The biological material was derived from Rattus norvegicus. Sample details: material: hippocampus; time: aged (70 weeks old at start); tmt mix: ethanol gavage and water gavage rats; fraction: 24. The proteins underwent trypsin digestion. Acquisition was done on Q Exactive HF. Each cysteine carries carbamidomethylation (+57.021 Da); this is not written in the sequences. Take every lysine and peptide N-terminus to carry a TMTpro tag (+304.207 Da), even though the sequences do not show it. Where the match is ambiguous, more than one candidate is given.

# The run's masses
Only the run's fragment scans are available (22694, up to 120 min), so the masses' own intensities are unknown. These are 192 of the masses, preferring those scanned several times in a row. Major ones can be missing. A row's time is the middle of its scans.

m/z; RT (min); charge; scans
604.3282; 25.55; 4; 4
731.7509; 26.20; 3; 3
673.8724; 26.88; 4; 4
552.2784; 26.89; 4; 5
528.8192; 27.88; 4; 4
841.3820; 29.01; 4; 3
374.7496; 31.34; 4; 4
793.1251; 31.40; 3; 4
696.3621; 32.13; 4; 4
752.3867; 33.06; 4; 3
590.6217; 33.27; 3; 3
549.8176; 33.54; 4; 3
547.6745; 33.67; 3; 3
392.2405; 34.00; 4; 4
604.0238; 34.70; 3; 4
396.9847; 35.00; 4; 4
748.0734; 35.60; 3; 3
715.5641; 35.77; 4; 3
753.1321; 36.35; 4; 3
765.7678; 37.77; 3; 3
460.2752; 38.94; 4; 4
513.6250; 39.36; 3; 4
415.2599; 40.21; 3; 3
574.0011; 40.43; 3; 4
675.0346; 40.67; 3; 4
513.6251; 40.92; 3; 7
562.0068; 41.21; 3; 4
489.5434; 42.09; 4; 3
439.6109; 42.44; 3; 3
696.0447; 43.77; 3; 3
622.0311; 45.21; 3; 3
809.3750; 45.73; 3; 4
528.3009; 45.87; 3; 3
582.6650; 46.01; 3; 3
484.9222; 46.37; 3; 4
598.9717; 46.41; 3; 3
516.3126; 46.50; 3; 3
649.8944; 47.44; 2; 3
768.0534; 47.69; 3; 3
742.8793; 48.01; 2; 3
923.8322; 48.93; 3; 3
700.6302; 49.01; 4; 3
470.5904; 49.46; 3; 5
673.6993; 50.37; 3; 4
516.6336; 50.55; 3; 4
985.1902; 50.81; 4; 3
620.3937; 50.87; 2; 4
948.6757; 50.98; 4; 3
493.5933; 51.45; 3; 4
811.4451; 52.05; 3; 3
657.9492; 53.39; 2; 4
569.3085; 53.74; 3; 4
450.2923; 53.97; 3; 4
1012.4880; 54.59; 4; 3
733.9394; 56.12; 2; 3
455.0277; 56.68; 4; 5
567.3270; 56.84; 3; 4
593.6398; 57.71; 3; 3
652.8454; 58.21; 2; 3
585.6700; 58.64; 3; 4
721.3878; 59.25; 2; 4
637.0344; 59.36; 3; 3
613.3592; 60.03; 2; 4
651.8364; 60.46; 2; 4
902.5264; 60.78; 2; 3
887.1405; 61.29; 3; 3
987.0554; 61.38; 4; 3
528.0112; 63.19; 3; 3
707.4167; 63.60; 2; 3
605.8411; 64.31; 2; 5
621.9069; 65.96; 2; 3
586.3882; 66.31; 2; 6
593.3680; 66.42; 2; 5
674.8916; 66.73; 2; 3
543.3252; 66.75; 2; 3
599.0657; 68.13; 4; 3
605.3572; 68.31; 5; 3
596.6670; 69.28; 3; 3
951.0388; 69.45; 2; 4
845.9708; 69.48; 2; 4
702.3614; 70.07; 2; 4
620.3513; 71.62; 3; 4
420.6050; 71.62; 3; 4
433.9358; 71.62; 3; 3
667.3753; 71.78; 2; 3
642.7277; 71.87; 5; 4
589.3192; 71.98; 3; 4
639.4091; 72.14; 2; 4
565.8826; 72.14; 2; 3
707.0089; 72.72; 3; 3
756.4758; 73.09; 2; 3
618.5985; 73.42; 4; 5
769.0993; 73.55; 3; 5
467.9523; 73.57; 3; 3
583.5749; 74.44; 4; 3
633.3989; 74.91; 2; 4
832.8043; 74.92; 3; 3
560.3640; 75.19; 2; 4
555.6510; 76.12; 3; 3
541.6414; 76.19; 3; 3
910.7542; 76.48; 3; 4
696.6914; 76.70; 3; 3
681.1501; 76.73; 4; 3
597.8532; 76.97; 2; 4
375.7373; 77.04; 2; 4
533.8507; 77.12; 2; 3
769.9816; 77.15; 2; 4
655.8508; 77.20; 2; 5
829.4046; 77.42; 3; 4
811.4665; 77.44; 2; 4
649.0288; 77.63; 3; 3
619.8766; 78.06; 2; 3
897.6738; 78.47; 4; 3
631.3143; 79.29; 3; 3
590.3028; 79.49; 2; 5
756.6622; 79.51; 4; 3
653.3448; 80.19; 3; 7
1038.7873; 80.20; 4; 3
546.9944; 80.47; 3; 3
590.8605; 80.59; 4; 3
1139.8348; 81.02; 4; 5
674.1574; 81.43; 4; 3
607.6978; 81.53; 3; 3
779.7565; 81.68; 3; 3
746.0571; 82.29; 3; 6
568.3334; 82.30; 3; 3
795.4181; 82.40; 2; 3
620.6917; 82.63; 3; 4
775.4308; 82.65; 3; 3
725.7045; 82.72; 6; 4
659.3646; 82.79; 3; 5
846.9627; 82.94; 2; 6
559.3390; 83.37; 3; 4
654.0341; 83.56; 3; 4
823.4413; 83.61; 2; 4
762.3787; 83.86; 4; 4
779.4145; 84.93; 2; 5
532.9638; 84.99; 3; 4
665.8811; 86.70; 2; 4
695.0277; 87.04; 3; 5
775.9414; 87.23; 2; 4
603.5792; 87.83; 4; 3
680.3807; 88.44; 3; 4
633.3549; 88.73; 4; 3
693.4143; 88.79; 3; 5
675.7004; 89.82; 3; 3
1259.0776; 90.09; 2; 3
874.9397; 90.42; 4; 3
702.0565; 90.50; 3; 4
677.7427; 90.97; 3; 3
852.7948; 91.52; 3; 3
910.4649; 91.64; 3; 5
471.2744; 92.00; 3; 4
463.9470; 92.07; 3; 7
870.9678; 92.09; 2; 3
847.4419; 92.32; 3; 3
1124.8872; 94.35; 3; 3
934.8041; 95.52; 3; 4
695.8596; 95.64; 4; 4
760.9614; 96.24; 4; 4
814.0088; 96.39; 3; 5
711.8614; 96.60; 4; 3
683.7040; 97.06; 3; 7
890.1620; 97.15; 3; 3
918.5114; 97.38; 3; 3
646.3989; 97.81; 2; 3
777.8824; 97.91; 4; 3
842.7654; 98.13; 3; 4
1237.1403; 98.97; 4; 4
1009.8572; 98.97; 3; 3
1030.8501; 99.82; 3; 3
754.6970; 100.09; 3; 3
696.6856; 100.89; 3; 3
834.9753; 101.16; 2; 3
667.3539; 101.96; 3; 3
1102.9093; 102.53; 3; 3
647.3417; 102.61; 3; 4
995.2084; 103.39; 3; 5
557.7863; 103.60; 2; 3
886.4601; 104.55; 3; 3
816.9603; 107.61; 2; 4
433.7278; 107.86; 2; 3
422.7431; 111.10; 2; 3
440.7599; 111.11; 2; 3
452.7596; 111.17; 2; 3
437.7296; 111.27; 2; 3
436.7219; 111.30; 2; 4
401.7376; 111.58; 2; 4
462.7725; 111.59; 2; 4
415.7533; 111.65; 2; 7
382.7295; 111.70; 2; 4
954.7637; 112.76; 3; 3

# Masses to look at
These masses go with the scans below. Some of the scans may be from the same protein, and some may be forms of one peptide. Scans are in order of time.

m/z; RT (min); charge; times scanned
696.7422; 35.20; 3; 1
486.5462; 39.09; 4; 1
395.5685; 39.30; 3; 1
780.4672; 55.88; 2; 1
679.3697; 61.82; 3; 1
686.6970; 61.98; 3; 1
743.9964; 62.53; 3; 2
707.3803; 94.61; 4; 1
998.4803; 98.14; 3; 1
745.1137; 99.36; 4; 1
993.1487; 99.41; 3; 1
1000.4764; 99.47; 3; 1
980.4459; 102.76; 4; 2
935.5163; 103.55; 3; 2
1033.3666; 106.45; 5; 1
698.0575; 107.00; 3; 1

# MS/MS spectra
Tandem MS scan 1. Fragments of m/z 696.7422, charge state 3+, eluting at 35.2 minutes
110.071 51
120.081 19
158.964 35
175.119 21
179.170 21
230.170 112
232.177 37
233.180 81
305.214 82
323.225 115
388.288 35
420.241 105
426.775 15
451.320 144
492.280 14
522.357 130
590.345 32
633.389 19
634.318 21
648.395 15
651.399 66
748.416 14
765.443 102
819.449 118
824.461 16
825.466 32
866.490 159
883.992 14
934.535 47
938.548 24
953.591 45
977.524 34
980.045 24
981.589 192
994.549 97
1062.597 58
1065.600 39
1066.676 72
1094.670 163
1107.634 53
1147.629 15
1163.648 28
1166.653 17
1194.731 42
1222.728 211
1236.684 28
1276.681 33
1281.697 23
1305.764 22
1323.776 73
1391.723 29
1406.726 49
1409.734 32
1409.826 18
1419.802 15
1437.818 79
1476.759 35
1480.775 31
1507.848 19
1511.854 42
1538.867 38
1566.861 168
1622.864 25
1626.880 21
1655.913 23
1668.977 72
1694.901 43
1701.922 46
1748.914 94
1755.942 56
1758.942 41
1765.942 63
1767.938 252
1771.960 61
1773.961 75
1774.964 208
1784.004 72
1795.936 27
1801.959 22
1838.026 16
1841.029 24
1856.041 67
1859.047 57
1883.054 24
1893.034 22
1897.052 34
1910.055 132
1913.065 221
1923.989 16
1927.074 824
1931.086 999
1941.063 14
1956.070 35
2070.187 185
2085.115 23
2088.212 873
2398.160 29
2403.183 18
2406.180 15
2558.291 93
Best candidate: DKEIQTNEAK
ID confidence: 99%
Protein: Autophagy-related protein 16-1 (Atg16l1, D3ZFK6)
Peak annotations: 2088.212 [prec+], 1222.728 [b5+], 981.589 [b3+], 1566.861 [b8+], 1094.670 [b4+], 866.490 [y5+], 451.320 [y1+], 522.357 [y2+], 819.449 [b9++], 420.241 [b1+], 765.443 [y4+], 994.549 [y6+], 305.214 [cleaved tag], 1437.818 [b7+], 1323.776 [b6+], 1668.977 [y9+], 1066.676 [a4+], 651.399 [y3+], 1107.634 [y7+], 953.591 [a3+], 1194.731 [a5+], 1538.867 [a8+], 977.524 [y6-NH3+], 1236.684 [y8+], 1305.764 [b6-H2O+], 633.389 [y3-H2O+], 1409.826 [a7+], 426.775 [b2++], 1419.802 [b7-H2O+], 748.416 [y4-NH3+]

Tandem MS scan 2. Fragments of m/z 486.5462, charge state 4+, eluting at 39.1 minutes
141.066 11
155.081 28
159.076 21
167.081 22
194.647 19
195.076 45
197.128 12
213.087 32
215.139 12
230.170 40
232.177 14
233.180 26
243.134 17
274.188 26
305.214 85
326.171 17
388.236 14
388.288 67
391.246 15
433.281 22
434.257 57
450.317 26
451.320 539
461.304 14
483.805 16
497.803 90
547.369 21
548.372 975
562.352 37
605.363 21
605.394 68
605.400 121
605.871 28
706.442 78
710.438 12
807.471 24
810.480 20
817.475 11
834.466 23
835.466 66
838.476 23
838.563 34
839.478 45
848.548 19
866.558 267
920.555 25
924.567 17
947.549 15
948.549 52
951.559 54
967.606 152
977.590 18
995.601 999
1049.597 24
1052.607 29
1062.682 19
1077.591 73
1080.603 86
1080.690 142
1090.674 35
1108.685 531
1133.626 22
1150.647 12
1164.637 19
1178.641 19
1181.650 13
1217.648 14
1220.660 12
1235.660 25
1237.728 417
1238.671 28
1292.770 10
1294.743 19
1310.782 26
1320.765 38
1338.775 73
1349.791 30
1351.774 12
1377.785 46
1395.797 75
Best candidate: EKELETGPK
ID confidence: 99%
Protein: Src substrate cortactin (Cttn, Q66HL2)
Peak annotations: 995.601 [b3+], 548.372 [y2+], 451.320 [y1+], 1108.685 [b4+], 1237.728 [b5+], 866.558 [b2+], 967.606 [a3+], 1080.690 [a4+], 305.214 [cleaved tag], 706.442 [y4+], 1395.797 [b7+], 1338.775 [b6+], 605.394 [y3+], 434.257 [b1+], 1377.785 [b7-H2O+], 1320.765 [b6-H2O+], 562.352 [int(KE)], 1090.674 [b4-H2O+], 838.563 [a2+], 155.081 [int(GP)], 1310.782 [a6+], 159.076 [int(TG)], 848.548 [b2-H2O+], 977.590 [b3-H2O+], 243.134 [int(EL)], 215.139 [int(EL-CO)], 817.475 [y5-H2O+], 141.066 [int(TG-H2O)]

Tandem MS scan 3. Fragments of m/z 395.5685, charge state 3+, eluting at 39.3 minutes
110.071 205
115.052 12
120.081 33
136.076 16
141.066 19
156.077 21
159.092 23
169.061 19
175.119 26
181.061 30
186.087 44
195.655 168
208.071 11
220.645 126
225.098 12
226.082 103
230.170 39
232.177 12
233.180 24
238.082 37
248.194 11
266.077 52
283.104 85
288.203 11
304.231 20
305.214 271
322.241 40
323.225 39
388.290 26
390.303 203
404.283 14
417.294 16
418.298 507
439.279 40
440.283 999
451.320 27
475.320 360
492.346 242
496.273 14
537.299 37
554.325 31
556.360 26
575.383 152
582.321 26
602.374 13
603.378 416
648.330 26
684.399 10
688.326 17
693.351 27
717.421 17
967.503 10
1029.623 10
Best candidate: LGQNHRR
ID confidence: 55%
Protein: TNF superfamily member 14 (Tnfsf14, M0RCN2), if the peptide is right
Peak annotations: 418.298 [b1+], 603.378 [b3+], 475.320 [b2+], 305.214 [cleaved tag], 110.071 [imm H], 390.303 [a1+], 575.383 [a3+], 186.087 [int(GQ)], 693.351 [y5-NH3+], 582.321 [y4+], 175.119 [y1+], 717.421 [b4+]

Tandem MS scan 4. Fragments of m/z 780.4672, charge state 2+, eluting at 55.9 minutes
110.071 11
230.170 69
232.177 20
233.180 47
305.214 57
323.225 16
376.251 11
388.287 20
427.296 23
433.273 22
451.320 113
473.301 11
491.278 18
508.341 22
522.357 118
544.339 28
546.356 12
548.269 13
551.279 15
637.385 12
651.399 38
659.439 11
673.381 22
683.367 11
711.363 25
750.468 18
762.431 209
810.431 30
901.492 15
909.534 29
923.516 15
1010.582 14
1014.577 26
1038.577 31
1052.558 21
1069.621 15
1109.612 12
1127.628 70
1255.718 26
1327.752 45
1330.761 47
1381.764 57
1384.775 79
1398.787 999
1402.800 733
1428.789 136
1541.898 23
Best candidate: QIIVEEAK with a sodium ion in place of a proton (+21.982 Da); the site is not settled
ID confidence: 40%
Protein: Cofilin 2, muscle (Predicted), isoform CRA_b (Cfl2, A6HBL2), if the peptide is right
Peak annotations: 522.357 [y2+], 451.320 [y1+], 305.214 [cleaved tag], 651.399 [y3+], 1038.577 [b6+], 909.534 [b5+], 1014.577 [y6+], 433.273 [b1+], 901.492 [y5+], 1010.582 [a6+], 546.356 [b2+], 1109.612 [b7+], 659.439 [b3+]

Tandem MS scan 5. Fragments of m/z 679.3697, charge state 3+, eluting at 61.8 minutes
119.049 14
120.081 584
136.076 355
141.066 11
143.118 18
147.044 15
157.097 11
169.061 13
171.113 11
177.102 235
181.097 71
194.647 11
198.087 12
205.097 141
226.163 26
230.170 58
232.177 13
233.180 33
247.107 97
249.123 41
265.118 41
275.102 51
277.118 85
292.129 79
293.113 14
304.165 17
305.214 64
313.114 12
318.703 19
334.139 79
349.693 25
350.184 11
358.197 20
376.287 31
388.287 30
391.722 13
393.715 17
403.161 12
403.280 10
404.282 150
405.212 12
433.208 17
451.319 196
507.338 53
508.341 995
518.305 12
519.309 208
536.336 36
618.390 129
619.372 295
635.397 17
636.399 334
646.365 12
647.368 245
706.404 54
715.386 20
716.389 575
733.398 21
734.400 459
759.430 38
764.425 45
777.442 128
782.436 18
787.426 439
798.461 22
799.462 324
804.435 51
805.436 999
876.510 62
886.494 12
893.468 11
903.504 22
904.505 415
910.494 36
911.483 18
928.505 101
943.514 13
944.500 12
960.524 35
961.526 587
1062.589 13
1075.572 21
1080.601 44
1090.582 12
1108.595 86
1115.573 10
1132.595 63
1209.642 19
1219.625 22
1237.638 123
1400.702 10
Best candidate: VDQSAVGFEYQGK
ID confidence: 99%
Protein: Src substrate cortactin (Cttn, Q66HL2)
Peak annotations: 805.436 [b5+], 508.341 [y2+], 961.526 [b7+], 120.081 [imm F], 716.389 [b4-H2O+], 734.400 [b4+], 787.426 [b5-H2O+], 904.505 [b6+], 136.076 [imm Y], 636.399 [y3+], 799.462 [y4+], 619.372 [a3+], 647.368 [b3+], 177.102 [int(GF-CO)], 519.309 [b2+], 451.319 [y1+], 404.282 [b1+], 205.097 [int(GF)], 618.390 [y3-H2O+], 777.442 [a5+], 1237.638 [b9+], 928.505 [y5+], 1108.595 [b8+], 277.118 [int(FE)], 292.129 [int(YQ)], 334.139 [int(GFE)], 305.214 [cleaved tag], 1132.595 [y7+], 876.510 [a6+], 706.404 [a4+], 275.102 [int(EY-H2O)], 1080.601 [a8+], 249.123 [int(FE-CO)], 265.118 [int(EY-CO)], 910.494 [y5-H2O+], 376.287 [a1+], 226.163 [y1++], 1219.625 [b9-H2O+], 1075.572 [y6+], 1209.642 [a9+], 318.703 [y3++], 782.436 [y4-NH3+], 911.483 [y5-NH3+], 143.118 [int(AV-CO)], 304.165 [int(VGF)], 433.208 [int(VGFE)], 293.113 [int(EY)], 943.514 [b7-H2O+], 391.722 [y4-NH3++], 886.494 [b6-H2O+], 944.500 [b7-NH3+], 1090.582 [b8-H2O+], 157.097 [int(VG)], 171.113 [int(AV)], 1115.573 [y7-NH3+], 1400.702 [b10+]

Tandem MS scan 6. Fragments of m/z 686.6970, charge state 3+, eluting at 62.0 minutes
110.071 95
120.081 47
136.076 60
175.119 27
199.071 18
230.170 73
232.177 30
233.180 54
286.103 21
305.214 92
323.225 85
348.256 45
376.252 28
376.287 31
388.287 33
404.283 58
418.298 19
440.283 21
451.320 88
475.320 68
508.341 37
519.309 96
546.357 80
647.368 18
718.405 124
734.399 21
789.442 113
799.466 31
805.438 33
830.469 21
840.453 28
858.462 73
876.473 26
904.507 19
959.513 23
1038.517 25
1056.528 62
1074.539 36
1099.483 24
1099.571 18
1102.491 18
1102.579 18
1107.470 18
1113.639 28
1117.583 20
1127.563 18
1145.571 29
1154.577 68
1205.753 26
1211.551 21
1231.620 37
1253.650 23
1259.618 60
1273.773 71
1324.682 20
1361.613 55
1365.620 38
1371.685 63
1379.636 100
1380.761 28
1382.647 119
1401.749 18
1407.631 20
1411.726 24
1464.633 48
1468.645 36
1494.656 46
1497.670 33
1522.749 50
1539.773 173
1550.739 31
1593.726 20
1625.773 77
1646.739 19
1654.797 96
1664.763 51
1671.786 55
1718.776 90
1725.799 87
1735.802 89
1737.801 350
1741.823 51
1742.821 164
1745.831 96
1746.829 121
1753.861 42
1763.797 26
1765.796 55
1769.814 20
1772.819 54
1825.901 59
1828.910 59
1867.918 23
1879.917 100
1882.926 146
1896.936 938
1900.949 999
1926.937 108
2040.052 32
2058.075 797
Best candidate: VDQSAVGFEYQGK plus a sodium ion in place of a proton (+21.982 Da), site not determined
ID confidence: 40%
Protein: Src substrate cortactin (Cttn, Q66HL2), if the peptide is right
Peak annotations: 2058.075 [prec+], 1539.773 [y11+], 1654.797 [y12+], 519.309 [b2+], 305.214 [cleaved tag], 451.320 [y1+], 1154.577 [y7+], 136.076 [imm Y], 1259.618 [b9+], 404.283 [b1+], 1522.749 [y11-NH3+], 120.081 [imm F], 508.341 [y2+], 1231.620 [a9+], 805.438 [b5+], 376.287 [a1+], 1550.739 [b11+], 799.466 [y4+], 1411.726 [y10+], 1253.650 [y8+], 734.399 [b4+], 1324.682 [y9+], 904.507 [b6+], 647.368 [b3+]

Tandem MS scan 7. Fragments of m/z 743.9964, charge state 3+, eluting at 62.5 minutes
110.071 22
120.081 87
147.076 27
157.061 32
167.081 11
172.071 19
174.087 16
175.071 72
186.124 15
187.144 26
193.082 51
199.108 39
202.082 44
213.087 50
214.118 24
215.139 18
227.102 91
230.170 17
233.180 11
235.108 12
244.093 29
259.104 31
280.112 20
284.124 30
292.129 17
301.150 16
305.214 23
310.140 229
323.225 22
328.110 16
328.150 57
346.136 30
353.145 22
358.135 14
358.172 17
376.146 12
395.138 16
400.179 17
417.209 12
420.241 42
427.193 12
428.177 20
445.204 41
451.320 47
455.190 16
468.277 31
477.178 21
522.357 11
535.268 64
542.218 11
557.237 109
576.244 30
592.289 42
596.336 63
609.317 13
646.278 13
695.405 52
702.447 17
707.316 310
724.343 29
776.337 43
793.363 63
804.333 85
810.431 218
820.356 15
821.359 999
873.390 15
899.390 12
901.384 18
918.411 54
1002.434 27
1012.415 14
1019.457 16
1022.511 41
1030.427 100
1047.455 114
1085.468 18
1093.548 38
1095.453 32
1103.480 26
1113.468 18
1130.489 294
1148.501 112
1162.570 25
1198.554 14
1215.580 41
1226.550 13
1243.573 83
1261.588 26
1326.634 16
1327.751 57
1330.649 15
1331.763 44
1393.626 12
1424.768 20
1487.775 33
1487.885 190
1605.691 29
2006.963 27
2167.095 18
Best candidate: DDGDNPETIMSSGNVNSSS
ID confidence: 99%
Protein: Sphingosine 1-phosphate receptor 1 (S1pr1, P48303)
Peak annotations: 821.359 [b5+], 707.316 [b4+], 1130.489 [b8-H2O+], 310.140 [int(PET-H2O)], 1047.455 [b7+], 1148.501 [b8+], 1030.427 [b7-NH3+], 227.102 [int(PE)], 804.333 [b5-NH3+], 1243.573 [b9-H2O+], 175.071 [y2-H2O+], 535.268 [b2+], 793.363 [a5+], 328.150 [int(PET)], 918.411 [b6+], 193.082 [y2+], 202.082 [int(NS)], 420.241 [b1+], 592.289 [b3+], 199.108 [int(PE-CO)], 259.104 [int(SGN)], 346.136 [int(SSGN)], 1605.691 [b13-H2O+], 187.144 [int(TI-CO)], 1261.588 [b9+], 214.118 [int(NV)], 305.214 [cleaved tag], 280.112 [y3+], 172.071 [int(GN)], 215.139 [int(TI)], 901.384 [b6-NH3+], 358.172 [int(SGNV)], 301.150 [int(VNS)], 1019.457 [a7+], 174.087 [int(NS-CO)], 186.124 [int(NV-CO)], 646.278 [y7-H2O+], 376.146 [y4-H2O+]

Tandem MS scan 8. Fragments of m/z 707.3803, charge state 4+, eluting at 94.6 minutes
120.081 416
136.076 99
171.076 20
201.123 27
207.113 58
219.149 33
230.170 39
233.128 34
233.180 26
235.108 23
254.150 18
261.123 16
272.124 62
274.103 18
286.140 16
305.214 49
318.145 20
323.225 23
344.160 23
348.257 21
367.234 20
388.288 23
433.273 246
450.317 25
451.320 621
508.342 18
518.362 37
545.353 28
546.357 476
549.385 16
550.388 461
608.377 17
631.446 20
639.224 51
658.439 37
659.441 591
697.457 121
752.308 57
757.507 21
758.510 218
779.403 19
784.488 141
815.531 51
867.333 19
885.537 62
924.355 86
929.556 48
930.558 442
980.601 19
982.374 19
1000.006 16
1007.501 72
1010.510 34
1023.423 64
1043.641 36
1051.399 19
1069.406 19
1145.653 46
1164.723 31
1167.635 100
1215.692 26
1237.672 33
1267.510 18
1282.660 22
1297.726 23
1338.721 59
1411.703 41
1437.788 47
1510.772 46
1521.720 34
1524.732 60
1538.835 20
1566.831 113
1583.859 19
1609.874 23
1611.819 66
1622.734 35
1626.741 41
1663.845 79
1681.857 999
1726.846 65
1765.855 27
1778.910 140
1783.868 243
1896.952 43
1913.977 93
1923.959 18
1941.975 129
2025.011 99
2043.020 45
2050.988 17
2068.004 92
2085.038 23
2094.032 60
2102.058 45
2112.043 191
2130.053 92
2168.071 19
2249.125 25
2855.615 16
Best candidate: QILVGDIGDTVEDPYTSFVK with a sodium ion in place of a proton (+21.982 Da); the site is not settled
ID confidence: 90%
Protein: Cofilin 2, muscle (Predicted), isoform CRA_b (Cfl2, A6HBL2)
Peak annotations: 1681.857 [b13+], 451.320 [y1+], 659.441 [b3+], 546.357 [b2+], 550.388 [y2+], 930.558 [b6+], 120.081 [imm F], 433.273 [b1+], 1783.868 [y13+], 758.510 [b4+], 2112.043 [b17-H2O+], 784.488 [y4+], 1778.910 [b14+], 1941.975 [b15+], 697.457 [y3+], 1566.831 [b12+], 136.076 [imm Y], 2025.011 [b16-H2O+], 1913.977 [a15+], 2130.053 [b17+], 1663.845 [b13-H2O+], 1611.819 [y11+], 1726.846 [y12+], 272.124 [int(VGD)], 885.537 [y5+], 207.113 [int(SF-CO)], 815.531 [b5+], 305.214 [cleaved tag], 1145.653 [y7+], 1510.772 [y10+], 2102.058 [a17+], 2043.020 [b16+], 1896.952 [y14+], 1411.703 [y9+], 518.362 [a2+], 1043.641 [b7+], 233.128 [int(PY-CO)], 201.123 [int(TV)], 1765.855 [y13-H2O+], 1215.692 [b9+], 235.108 [int(SF)], 1538.835 [a12+], 631.446 [a3+], 2168.071 [y17+], 1923.959 [b15-H2O+], 274.103 [int(GDT)], 2050.988 [y16-H2O+], 261.123 [int(PY)], 286.140 [int(GDI)]

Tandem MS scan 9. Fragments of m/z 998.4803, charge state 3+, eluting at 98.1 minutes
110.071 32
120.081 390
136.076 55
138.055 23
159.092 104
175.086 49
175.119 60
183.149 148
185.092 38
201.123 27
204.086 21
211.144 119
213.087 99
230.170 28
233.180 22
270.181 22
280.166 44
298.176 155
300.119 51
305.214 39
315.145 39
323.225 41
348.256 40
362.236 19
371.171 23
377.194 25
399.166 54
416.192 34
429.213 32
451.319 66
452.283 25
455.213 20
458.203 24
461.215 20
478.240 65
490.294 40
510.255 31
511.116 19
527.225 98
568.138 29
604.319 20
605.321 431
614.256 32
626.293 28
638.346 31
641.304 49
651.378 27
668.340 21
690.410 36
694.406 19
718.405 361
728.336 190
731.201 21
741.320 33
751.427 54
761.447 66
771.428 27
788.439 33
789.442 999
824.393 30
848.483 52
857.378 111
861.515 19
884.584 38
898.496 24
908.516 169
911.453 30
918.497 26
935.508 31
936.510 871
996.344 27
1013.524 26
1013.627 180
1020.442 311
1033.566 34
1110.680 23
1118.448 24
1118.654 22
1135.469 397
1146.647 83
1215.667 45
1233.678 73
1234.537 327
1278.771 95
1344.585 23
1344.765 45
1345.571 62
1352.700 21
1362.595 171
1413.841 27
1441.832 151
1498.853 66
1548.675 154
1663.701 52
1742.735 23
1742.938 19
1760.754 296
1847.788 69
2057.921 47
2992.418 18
Best candidate: GQDLAFPLSPDWQVDYESYTW[+15.9949]R
ID confidence: 90%
Protein: Elongation factor 1-gamma (Eef1g, Q68FR6)
Peak annotations: 789.442 [b5+], 936.510 [b6+], 605.321 [b3+], 1135.469 [y8+], 120.081 [imm F], 718.405 [b4+], 1234.537 [y9+], 1020.442 [y7+], 1760.754 [y13+], 728.336 [y5+], 1362.595 [y10+], 908.516 [a6+], 298.176 [int(PLS)], 1548.675 [y11+], 183.149 [int(PL-CO)], 211.144 [int(PL)], 857.378 [y6+], 159.092 [imm W], 213.087 [int(PD)], 527.225 [int(PDWQ)], 1146.647 [b8+], 1233.678 [b9+], 1847.788 [y14+], 761.447 [a5+], 478.240 [y3+], 1345.571 [y10-NH3+], 175.119 [y1+], 136.076 [imm Y], 399.166 [int(PDW)], 1663.701 [y12+], 300.119 [int(SPD)], 641.304 [y4+], 2057.921 [y16+], 1215.667 [b9-H2O+], 280.166 [int(PLS-H2O)], 490.294 [b2+], 315.145 [int(WQ)], 305.214 [cleaved tag], 185.092 [int(SP)], 690.410 [a4+], 1033.566 [b7+], 741.320 [int(PDWQVD)], 510.255 [int(PLSPD)], 626.293 [int(PDWQV)], 771.428 [b5-H2O+], 201.123 [int(LS)], 918.497 [b6-H2O+], 377.194 [y2+], 1118.448 [y8-NH3+], 1344.585 [y10-H2O+], 1742.735 [y13-H2O+], 1118.654 [a8+], 461.215 [y3-NH3+], 362.236 [b1+]

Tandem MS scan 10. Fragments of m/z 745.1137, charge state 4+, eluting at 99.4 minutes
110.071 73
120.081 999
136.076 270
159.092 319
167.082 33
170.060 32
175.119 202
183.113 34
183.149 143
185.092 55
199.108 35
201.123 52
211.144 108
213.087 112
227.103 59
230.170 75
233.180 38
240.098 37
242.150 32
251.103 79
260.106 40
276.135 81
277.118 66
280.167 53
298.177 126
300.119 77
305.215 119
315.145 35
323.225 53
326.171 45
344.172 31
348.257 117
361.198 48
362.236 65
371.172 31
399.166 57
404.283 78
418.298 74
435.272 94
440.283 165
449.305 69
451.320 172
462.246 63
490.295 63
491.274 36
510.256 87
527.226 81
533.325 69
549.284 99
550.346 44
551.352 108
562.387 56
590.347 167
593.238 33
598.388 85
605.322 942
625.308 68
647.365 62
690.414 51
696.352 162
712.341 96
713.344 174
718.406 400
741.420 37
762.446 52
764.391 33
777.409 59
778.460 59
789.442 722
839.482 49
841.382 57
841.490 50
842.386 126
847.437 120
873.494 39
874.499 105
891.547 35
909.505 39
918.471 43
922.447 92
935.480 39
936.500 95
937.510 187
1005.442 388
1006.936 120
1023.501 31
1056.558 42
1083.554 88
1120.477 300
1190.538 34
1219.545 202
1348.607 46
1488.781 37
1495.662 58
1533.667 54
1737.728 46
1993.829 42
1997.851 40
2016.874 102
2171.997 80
Relative to scan 9, this peptide measures about 15.99 Da lighter. Shared peaks include that scan's b1+, b2+, b3+, b4+, b5+ and y1+. Shifted by that mass: that scan's y2+ to 361.198, y3+ to 462.246, y4+ to 625.308, y5+ to 712.341, y6+ to 841.382.
Best candidate: GQDLAFPLSPDWQVDYESYTWR
ID confidence: 99%
Protein: Elongation factor 1-gamma (Eef1g, Q68FR6)
Peak annotations: 120.081 [imm F], 605.322 [b3+], 789.442 [b5+], 718.406 [b4+], 159.092 [imm W], 136.076 [imm Y], 175.119 [y1+], 183.149 [int(PL-CO)], 298.177 [int(PLS)], 305.215 [cleaved tag], 213.087 [int(PD)], 211.144 [int(PL)], 712.341 [y5+], 510.256 [int(PLSPD)], 527.226 [int(PDWQ)], 251.103 [int(SY)], 300.119 [int(SPD)], 625.308 [y4+], 362.236 [b1+], 490.295 [b2+], 462.246 [y3+], 841.382 [y6+], 399.166 [int(PDW)], 185.092 [int(SP)], 280.167 [int(PLS-H2O)], 201.123 [int(LS)], 690.414 [a4+], 361.198 [y2+], 315.145 [int(WQ)], 183.113 [int(LS-H2O)], 167.082 [int(SP-H2O)], 344.172 [y2-NH3+]

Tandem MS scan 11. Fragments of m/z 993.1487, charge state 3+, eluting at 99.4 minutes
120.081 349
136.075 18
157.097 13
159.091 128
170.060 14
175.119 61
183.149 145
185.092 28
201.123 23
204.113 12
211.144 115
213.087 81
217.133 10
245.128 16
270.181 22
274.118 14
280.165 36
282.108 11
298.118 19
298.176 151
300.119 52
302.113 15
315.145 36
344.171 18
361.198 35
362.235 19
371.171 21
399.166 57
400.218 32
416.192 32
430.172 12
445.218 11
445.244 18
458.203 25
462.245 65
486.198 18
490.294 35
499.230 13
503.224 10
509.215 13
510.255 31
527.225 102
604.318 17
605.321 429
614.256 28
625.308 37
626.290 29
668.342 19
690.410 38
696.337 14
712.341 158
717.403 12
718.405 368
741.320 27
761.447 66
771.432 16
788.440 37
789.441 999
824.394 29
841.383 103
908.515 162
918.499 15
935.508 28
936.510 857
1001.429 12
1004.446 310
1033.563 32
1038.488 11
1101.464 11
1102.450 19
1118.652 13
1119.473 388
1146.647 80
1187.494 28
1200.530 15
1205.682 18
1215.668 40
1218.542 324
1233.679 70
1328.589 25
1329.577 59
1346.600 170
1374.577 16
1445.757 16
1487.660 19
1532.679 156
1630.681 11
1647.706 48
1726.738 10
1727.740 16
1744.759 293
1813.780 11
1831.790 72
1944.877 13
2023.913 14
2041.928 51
The same neutral mass as scan 10, at another charge and at about the same time. Shared peaks include scan 10's b4+, b5+, y1+, y2+, y3+, y4+, y5+ and y6+.
Best candidate: GQDLAFPLSPDWQVDYESYTWR
ID confidence: 99%
Protein: Elongation factor 1-gamma (Eef1g, Q68FR6)
Peak annotations: 789.441 [b5+], 936.510 [b6+], 605.321 [b3+], 1119.473 [y8+], 718.405 [b4+], 120.081 [imm F], 1218.542 [y9+], 1004.446 [y7+], 1744.759 [y13+], 1346.600 [y10+], 908.515 [a6+], 712.341 [y5+], 1532.679 [y11+], 298.176 [int(PLS)], 183.149 [int(PL-CO)], 159.091 [imm W], 211.144 [int(PL)], 841.383 [y6+], 527.225 [int(PDWQ)], 213.087 [int(PD)], 1146.647 [b8+], 1831.790 [y14+], 1233.679 [b9+], 761.447 [a5+], 462.245 [y3+], 175.119 [y1+], 1329.577 [y10-NH3+], 399.166 [int(PDW)], 300.119 [int(SPD)], 2041.928 [y16+], 1647.706 [y12+], 1215.668 [b9-H2O+], 690.410 [a4+], 625.308 [y4+], 280.165 [int(PLS-H2O)], 315.145 [int(WQ)], 361.198 [y2+], 490.294 [b2+], 1033.563 [b7+], 510.255 [int(PLSPD)], 626.290 [int(PDWQV)], 185.092 [int(SP)], 741.320 [int(PDWQVD)], 1328.589 [y10-H2O+], 201.123 [int(LS)], 1102.450 [y8-NH3+], 362.235 [b1+], 136.075 [imm Y], 344.171 [y2-NH3+], 486.198 [int(SPDW)], 1205.682 [a9+], 445.244 [int(FPLS)], 1445.757 [b11+], 245.128 [int(FP)], 1727.740 [y13-NH3+], 771.432 [b5-H2O+], 918.499 [b6-H2O+], 302.113 [int(DW)], 1200.530 [y9-H2O+], 274.118 [int(DW-CO)], 2023.913 [y16-H2O+], 696.337 [int(PLSPDW)], 1118.652 [a8+], 157.097 [int(SP-CO)], 1944.877 [y15+], 430.172 [int(DWQ)], 445.218 [y3-NH3+], 1813.780 [y14-H2O+], 282.108 [int(SPD-H2O)], 1630.681 [y12-NH3+], 1101.464 [y8-H2O+], 1726.738 [y13-H2O+], 217.133 [int(FP-CO)]

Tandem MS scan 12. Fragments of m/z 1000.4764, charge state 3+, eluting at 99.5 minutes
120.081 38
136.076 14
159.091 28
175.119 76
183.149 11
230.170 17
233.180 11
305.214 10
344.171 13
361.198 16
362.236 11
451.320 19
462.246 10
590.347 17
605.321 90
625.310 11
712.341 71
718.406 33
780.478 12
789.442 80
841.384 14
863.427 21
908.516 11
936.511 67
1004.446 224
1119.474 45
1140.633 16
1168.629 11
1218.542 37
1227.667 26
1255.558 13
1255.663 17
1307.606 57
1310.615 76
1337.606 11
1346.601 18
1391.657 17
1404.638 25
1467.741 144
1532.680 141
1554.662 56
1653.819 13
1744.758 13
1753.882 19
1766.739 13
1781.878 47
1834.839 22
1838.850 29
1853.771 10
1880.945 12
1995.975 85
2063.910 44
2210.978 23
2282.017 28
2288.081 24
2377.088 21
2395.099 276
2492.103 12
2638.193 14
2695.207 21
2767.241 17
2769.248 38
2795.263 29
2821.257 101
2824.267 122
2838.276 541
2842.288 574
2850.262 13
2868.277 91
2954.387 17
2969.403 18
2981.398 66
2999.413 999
Against scan 10, this peptide measures about 21.98 Da heavier. Shared peaks include scan 10's b4+, b5+, y1+, y2+, y3+, y4+, y5+ and y6+.
Best candidate: GQDLAFPLSPDWQVDYESYTWR plus a sodium ion in place of a proton (+21.982 Da), site not determined
ID confidence: 90%
Protein: Elongation factor 1-gamma (Eef1g, Q68FR6)
Peak annotations: 2999.413 [prec+], 2395.099 [y19+], 1004.446 [y7+], 1467.741 [b11+], 1532.680 [y11+], 605.321 [b3+], 1995.975 [b15+], 789.442 [b5+], 175.119 [y1+], 712.341 [y5+], 936.511 [b6+], 1781.878 [b13+], 1119.474 [y8+], 2063.910 [y16+], 120.081 [imm F], 1218.542 [y9+], 718.406 [b4+], 2282.017 [y18+], 159.091 [imm W], 2288.081 [b17+], 2210.978 [y17+], 2377.088 [y19-H2O+], 1753.882 [a13+], 1346.601 [y10+], 361.198 [y2+], 2638.193 [y21+], 136.076 [imm Y], 841.384 [y6+], 1766.739 [y13+], 344.171 [y2-NH3+], 1653.819 [b12+], 1255.558 [y20++], 1880.945 [b14+], 2492.103 [y20-H2O+], 908.516 [a6+], 625.310 [y4+], 362.236 [b1+], 1853.771 [y14+], 305.214 [cleaved tag], 462.246 [y3+]

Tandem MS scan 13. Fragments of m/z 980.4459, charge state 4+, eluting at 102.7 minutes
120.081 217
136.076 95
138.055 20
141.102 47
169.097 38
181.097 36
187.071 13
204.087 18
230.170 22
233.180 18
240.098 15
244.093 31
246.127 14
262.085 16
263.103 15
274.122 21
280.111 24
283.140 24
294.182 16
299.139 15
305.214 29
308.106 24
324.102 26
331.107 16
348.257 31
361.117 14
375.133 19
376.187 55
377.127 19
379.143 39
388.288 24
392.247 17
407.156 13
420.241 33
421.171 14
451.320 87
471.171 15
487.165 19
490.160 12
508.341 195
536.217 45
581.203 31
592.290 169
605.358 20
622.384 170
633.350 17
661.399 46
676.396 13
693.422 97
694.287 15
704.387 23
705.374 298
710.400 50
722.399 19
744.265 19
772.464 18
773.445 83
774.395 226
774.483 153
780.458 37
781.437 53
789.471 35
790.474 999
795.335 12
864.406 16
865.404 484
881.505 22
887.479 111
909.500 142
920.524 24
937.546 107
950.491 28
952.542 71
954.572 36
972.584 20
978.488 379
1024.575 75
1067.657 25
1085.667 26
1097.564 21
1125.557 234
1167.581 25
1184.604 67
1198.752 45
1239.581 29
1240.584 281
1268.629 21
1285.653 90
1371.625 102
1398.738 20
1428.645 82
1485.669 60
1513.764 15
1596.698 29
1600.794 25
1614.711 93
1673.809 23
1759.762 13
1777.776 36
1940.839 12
Best candidate: DGDICLFDMGGEYYCFASDITCSFPANGK
ID confidence: 99%
Protein: Xaa-Pro dipeptidase (Pepd, Q5I0D7)
Peak annotations: 790.474 [y5+], 865.404 [b5+], 978.488 [b6+], 705.374 [b4+], 1240.584 [b8+], 1125.557 [b7+], 120.081 [imm F], 508.341 [y2+], 622.384 [y3+], 592.290 [b3+], 937.546 [y6+], 1371.625 [b9+], 693.422 [y4+], 136.076 [imm Y], 1614.711 [b12+], 1285.653 [y9+], 451.320 [y1+], 773.445 [y5-NH3+], 1428.645 [b10+], 1024.575 [y7+], 1184.604 [y8+], 1485.669 [b11+], 376.187 [int(LFD)], 141.102 [int(PA-CO)], 536.217 [int(CLFD)], 379.143 [int(CFA)], 169.097 [int(PA)], 1777.776 [b13+], 420.241 [b1+], 244.093 [int(GGE)], 305.214 [cleaved tag], 1596.698 [b12-H2O+], 950.491 [a6+], 324.102 [int(YC)], 1167.581 [y8-NH3+], 1600.794 [y12+], 308.106 [int(CF)], 280.111 [int(CF-CO)], 920.524 [y6-NH3+], 283.140 [int(PAN)], 1268.629 [y9-NH3+], 1097.564 [a7+], 274.122 [int(IC)], 1398.738 [y10+], 605.358 [y3-NH3+], 375.133 [int(MGGE)], 487.165 [int(YYC)], 392.247 [a1+], 262.085 [int(TC)], 263.103 [int(FD)], 1513.764 [y11+], 471.171 [int(YCF)], 421.171 [int(FASD)], 361.117 [int(DMGG)], 246.127 [int(IC-CO)], 407.156 [int(GGEY)], 1759.762 [b13-H2O+], 187.071 [int(GE)], 676.396 [y4-NH3+], 1940.839 [b14+]

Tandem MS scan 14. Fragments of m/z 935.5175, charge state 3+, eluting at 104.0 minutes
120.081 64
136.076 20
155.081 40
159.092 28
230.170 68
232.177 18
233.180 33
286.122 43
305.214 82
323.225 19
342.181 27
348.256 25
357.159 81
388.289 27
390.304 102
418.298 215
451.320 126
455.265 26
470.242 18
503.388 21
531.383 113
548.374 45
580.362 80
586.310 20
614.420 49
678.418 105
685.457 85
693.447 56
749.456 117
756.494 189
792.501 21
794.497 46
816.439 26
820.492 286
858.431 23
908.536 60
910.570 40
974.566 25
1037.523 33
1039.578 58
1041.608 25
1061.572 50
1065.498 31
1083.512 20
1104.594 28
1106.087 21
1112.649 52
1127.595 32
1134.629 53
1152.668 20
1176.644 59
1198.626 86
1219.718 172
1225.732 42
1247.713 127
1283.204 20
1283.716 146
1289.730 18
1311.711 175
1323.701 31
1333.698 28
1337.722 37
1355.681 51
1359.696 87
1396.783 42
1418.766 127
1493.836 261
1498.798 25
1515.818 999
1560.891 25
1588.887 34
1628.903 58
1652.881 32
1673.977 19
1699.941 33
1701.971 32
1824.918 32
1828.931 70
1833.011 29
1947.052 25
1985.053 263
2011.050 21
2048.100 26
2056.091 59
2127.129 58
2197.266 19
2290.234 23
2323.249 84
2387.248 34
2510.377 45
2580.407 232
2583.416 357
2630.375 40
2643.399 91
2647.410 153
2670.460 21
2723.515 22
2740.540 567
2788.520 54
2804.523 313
Best candidate: not identified

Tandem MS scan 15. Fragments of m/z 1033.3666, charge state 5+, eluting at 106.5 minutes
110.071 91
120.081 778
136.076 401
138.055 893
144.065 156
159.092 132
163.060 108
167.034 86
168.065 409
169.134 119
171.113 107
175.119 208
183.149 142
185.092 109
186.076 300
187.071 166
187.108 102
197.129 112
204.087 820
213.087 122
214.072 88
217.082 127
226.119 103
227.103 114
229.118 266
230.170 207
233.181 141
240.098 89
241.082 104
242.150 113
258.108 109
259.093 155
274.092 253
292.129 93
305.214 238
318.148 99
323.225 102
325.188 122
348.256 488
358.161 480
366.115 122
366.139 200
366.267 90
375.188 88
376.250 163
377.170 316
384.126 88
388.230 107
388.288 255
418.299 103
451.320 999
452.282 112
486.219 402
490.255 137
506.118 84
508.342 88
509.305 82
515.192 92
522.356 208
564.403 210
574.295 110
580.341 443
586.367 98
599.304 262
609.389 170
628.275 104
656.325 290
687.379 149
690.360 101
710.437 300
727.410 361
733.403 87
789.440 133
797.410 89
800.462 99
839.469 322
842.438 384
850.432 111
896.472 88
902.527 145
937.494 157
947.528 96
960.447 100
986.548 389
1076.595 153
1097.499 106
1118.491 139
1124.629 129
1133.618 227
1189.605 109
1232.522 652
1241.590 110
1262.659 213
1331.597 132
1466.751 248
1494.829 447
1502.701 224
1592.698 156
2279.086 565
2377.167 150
Best candidate: not identified

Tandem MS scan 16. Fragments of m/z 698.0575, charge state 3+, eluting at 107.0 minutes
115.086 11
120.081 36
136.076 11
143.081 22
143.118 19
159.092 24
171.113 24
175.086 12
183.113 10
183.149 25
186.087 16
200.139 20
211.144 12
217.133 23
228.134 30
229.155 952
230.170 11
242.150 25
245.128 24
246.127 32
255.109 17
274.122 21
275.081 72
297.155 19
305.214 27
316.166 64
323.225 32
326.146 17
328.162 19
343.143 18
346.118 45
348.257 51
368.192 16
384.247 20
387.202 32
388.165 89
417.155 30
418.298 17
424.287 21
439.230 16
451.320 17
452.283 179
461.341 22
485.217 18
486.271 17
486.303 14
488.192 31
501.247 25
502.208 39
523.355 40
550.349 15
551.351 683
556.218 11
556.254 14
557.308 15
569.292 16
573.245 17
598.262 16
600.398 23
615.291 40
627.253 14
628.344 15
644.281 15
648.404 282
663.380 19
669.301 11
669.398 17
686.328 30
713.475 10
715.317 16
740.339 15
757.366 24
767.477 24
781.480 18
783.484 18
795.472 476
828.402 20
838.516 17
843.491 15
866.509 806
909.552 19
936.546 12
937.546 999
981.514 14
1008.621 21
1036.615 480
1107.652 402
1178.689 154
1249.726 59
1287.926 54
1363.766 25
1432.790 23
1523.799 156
Best candidate: FVPFAAVAAANCINIPL
ID confidence: 99%
Protein: Sideroflexin-1 (Sfxn1, Q63965) (or a close relative)
Peak annotations: 937.546 [b6+], 229.155 [y2+], 866.509 [b5+], 551.351 [b2+], 1036.615 [b7+], 795.472 [b4+], 1107.652 [b8+], 648.404 [b3+], 452.283 [b1+], 1523.799 [b12+], 1178.689 [b9+], 388.165 [int(NCI)], 275.081 [int(NC)], 316.166 [int(PFA)], 1249.726 [b10+], 346.118 [int(ANC)], 523.355 [a2+], 502.208 [int(NCIN)], 120.081 [imm F], 387.202 [int(PFAA)], 246.127 [int(CI-CO)], 417.155 [int(AANC)], 228.134 [int(IN)], 305.214 [cleaved tag], 1363.766 [b11+], 242.150 [int(AAV)], 501.247 [int(CINI)], 767.477 [a4+], 171.113 [int(AV)], 245.128 [int(PF)], 217.133 [int(PF-CO)], 143.081 [int(AA)], 1008.621 [a7+], 274.122 [int(CI)], 424.287 [a1+], 200.139 [int(IN-CO)], 143.118 [int(AV-CO)], 909.552 [a6+], 328.162 [int(AAAN)], 486.271 [int(PFAAV)], 838.516 [a5+], 186.087 [int(AN)], 557.308 [int(PFAAVA)], 211.144 [y2-H2O+], 115.086 [int(AA-CO)]

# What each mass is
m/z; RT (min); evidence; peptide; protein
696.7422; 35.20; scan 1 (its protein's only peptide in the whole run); DKEIQTNEAK; Atg16l1 (rests on one peptide)
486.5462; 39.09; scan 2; EKELETGPK; Cttn
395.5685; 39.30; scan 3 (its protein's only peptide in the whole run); LGQNHRR (uncertain); Tnfsf14, if the peptide is right (rests on one peptide)
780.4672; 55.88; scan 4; QIIVEEAK with a sodium ion in place of a proton (+21.982 Da); the site is not settled (only a guess); Cfl2, if the peptide is right
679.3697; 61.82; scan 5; VDQSAVGFEYQGK; Cttn
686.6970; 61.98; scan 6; VDQSAVGFEYQGK plus a sodium ion in place of a proton (+21.982 Da), site not determined (only a guess); Cttn, if the peptide is right
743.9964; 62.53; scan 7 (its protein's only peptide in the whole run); DDGDNPETIMSSGNVNSSS; S1pr1 (rests on one peptide)
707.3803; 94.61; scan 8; QILVGDIGDTVEDPYTSFVK + a sodium ion in place of a proton (+21.982 Da) (site open); Cfl2
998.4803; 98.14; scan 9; GQDLAFPLSPDWQVDYESYTW[+15.9949]R; Eef1g
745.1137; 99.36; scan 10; GQDLAFPLSPDWQVDYESYTWR; Eef1g
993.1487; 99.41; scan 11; GQDLAFPLSPDWQVDYESYTWR; Eef1g
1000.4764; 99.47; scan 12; GQDLAFPLSPDWQVDYESYTWR with a sodium ion in place of a proton (+21.982 Da); the site is not settled; Eef1g
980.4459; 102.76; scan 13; DGDICLFDMGGEYYCFASDITCSFPANGK; Pepd
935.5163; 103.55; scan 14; no label; -
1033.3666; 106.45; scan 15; no label; -
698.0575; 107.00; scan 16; FVPFAAVAAANCINIPL; Sfxn1 (or a close relative)

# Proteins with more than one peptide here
- Scans 2 and 5: 2 peptides of Src substrate cortactin (Cttn, Q66HL2). These scans cover residues 71-79 and 132-144 of its 509 residues. Scan 6 may belong here too.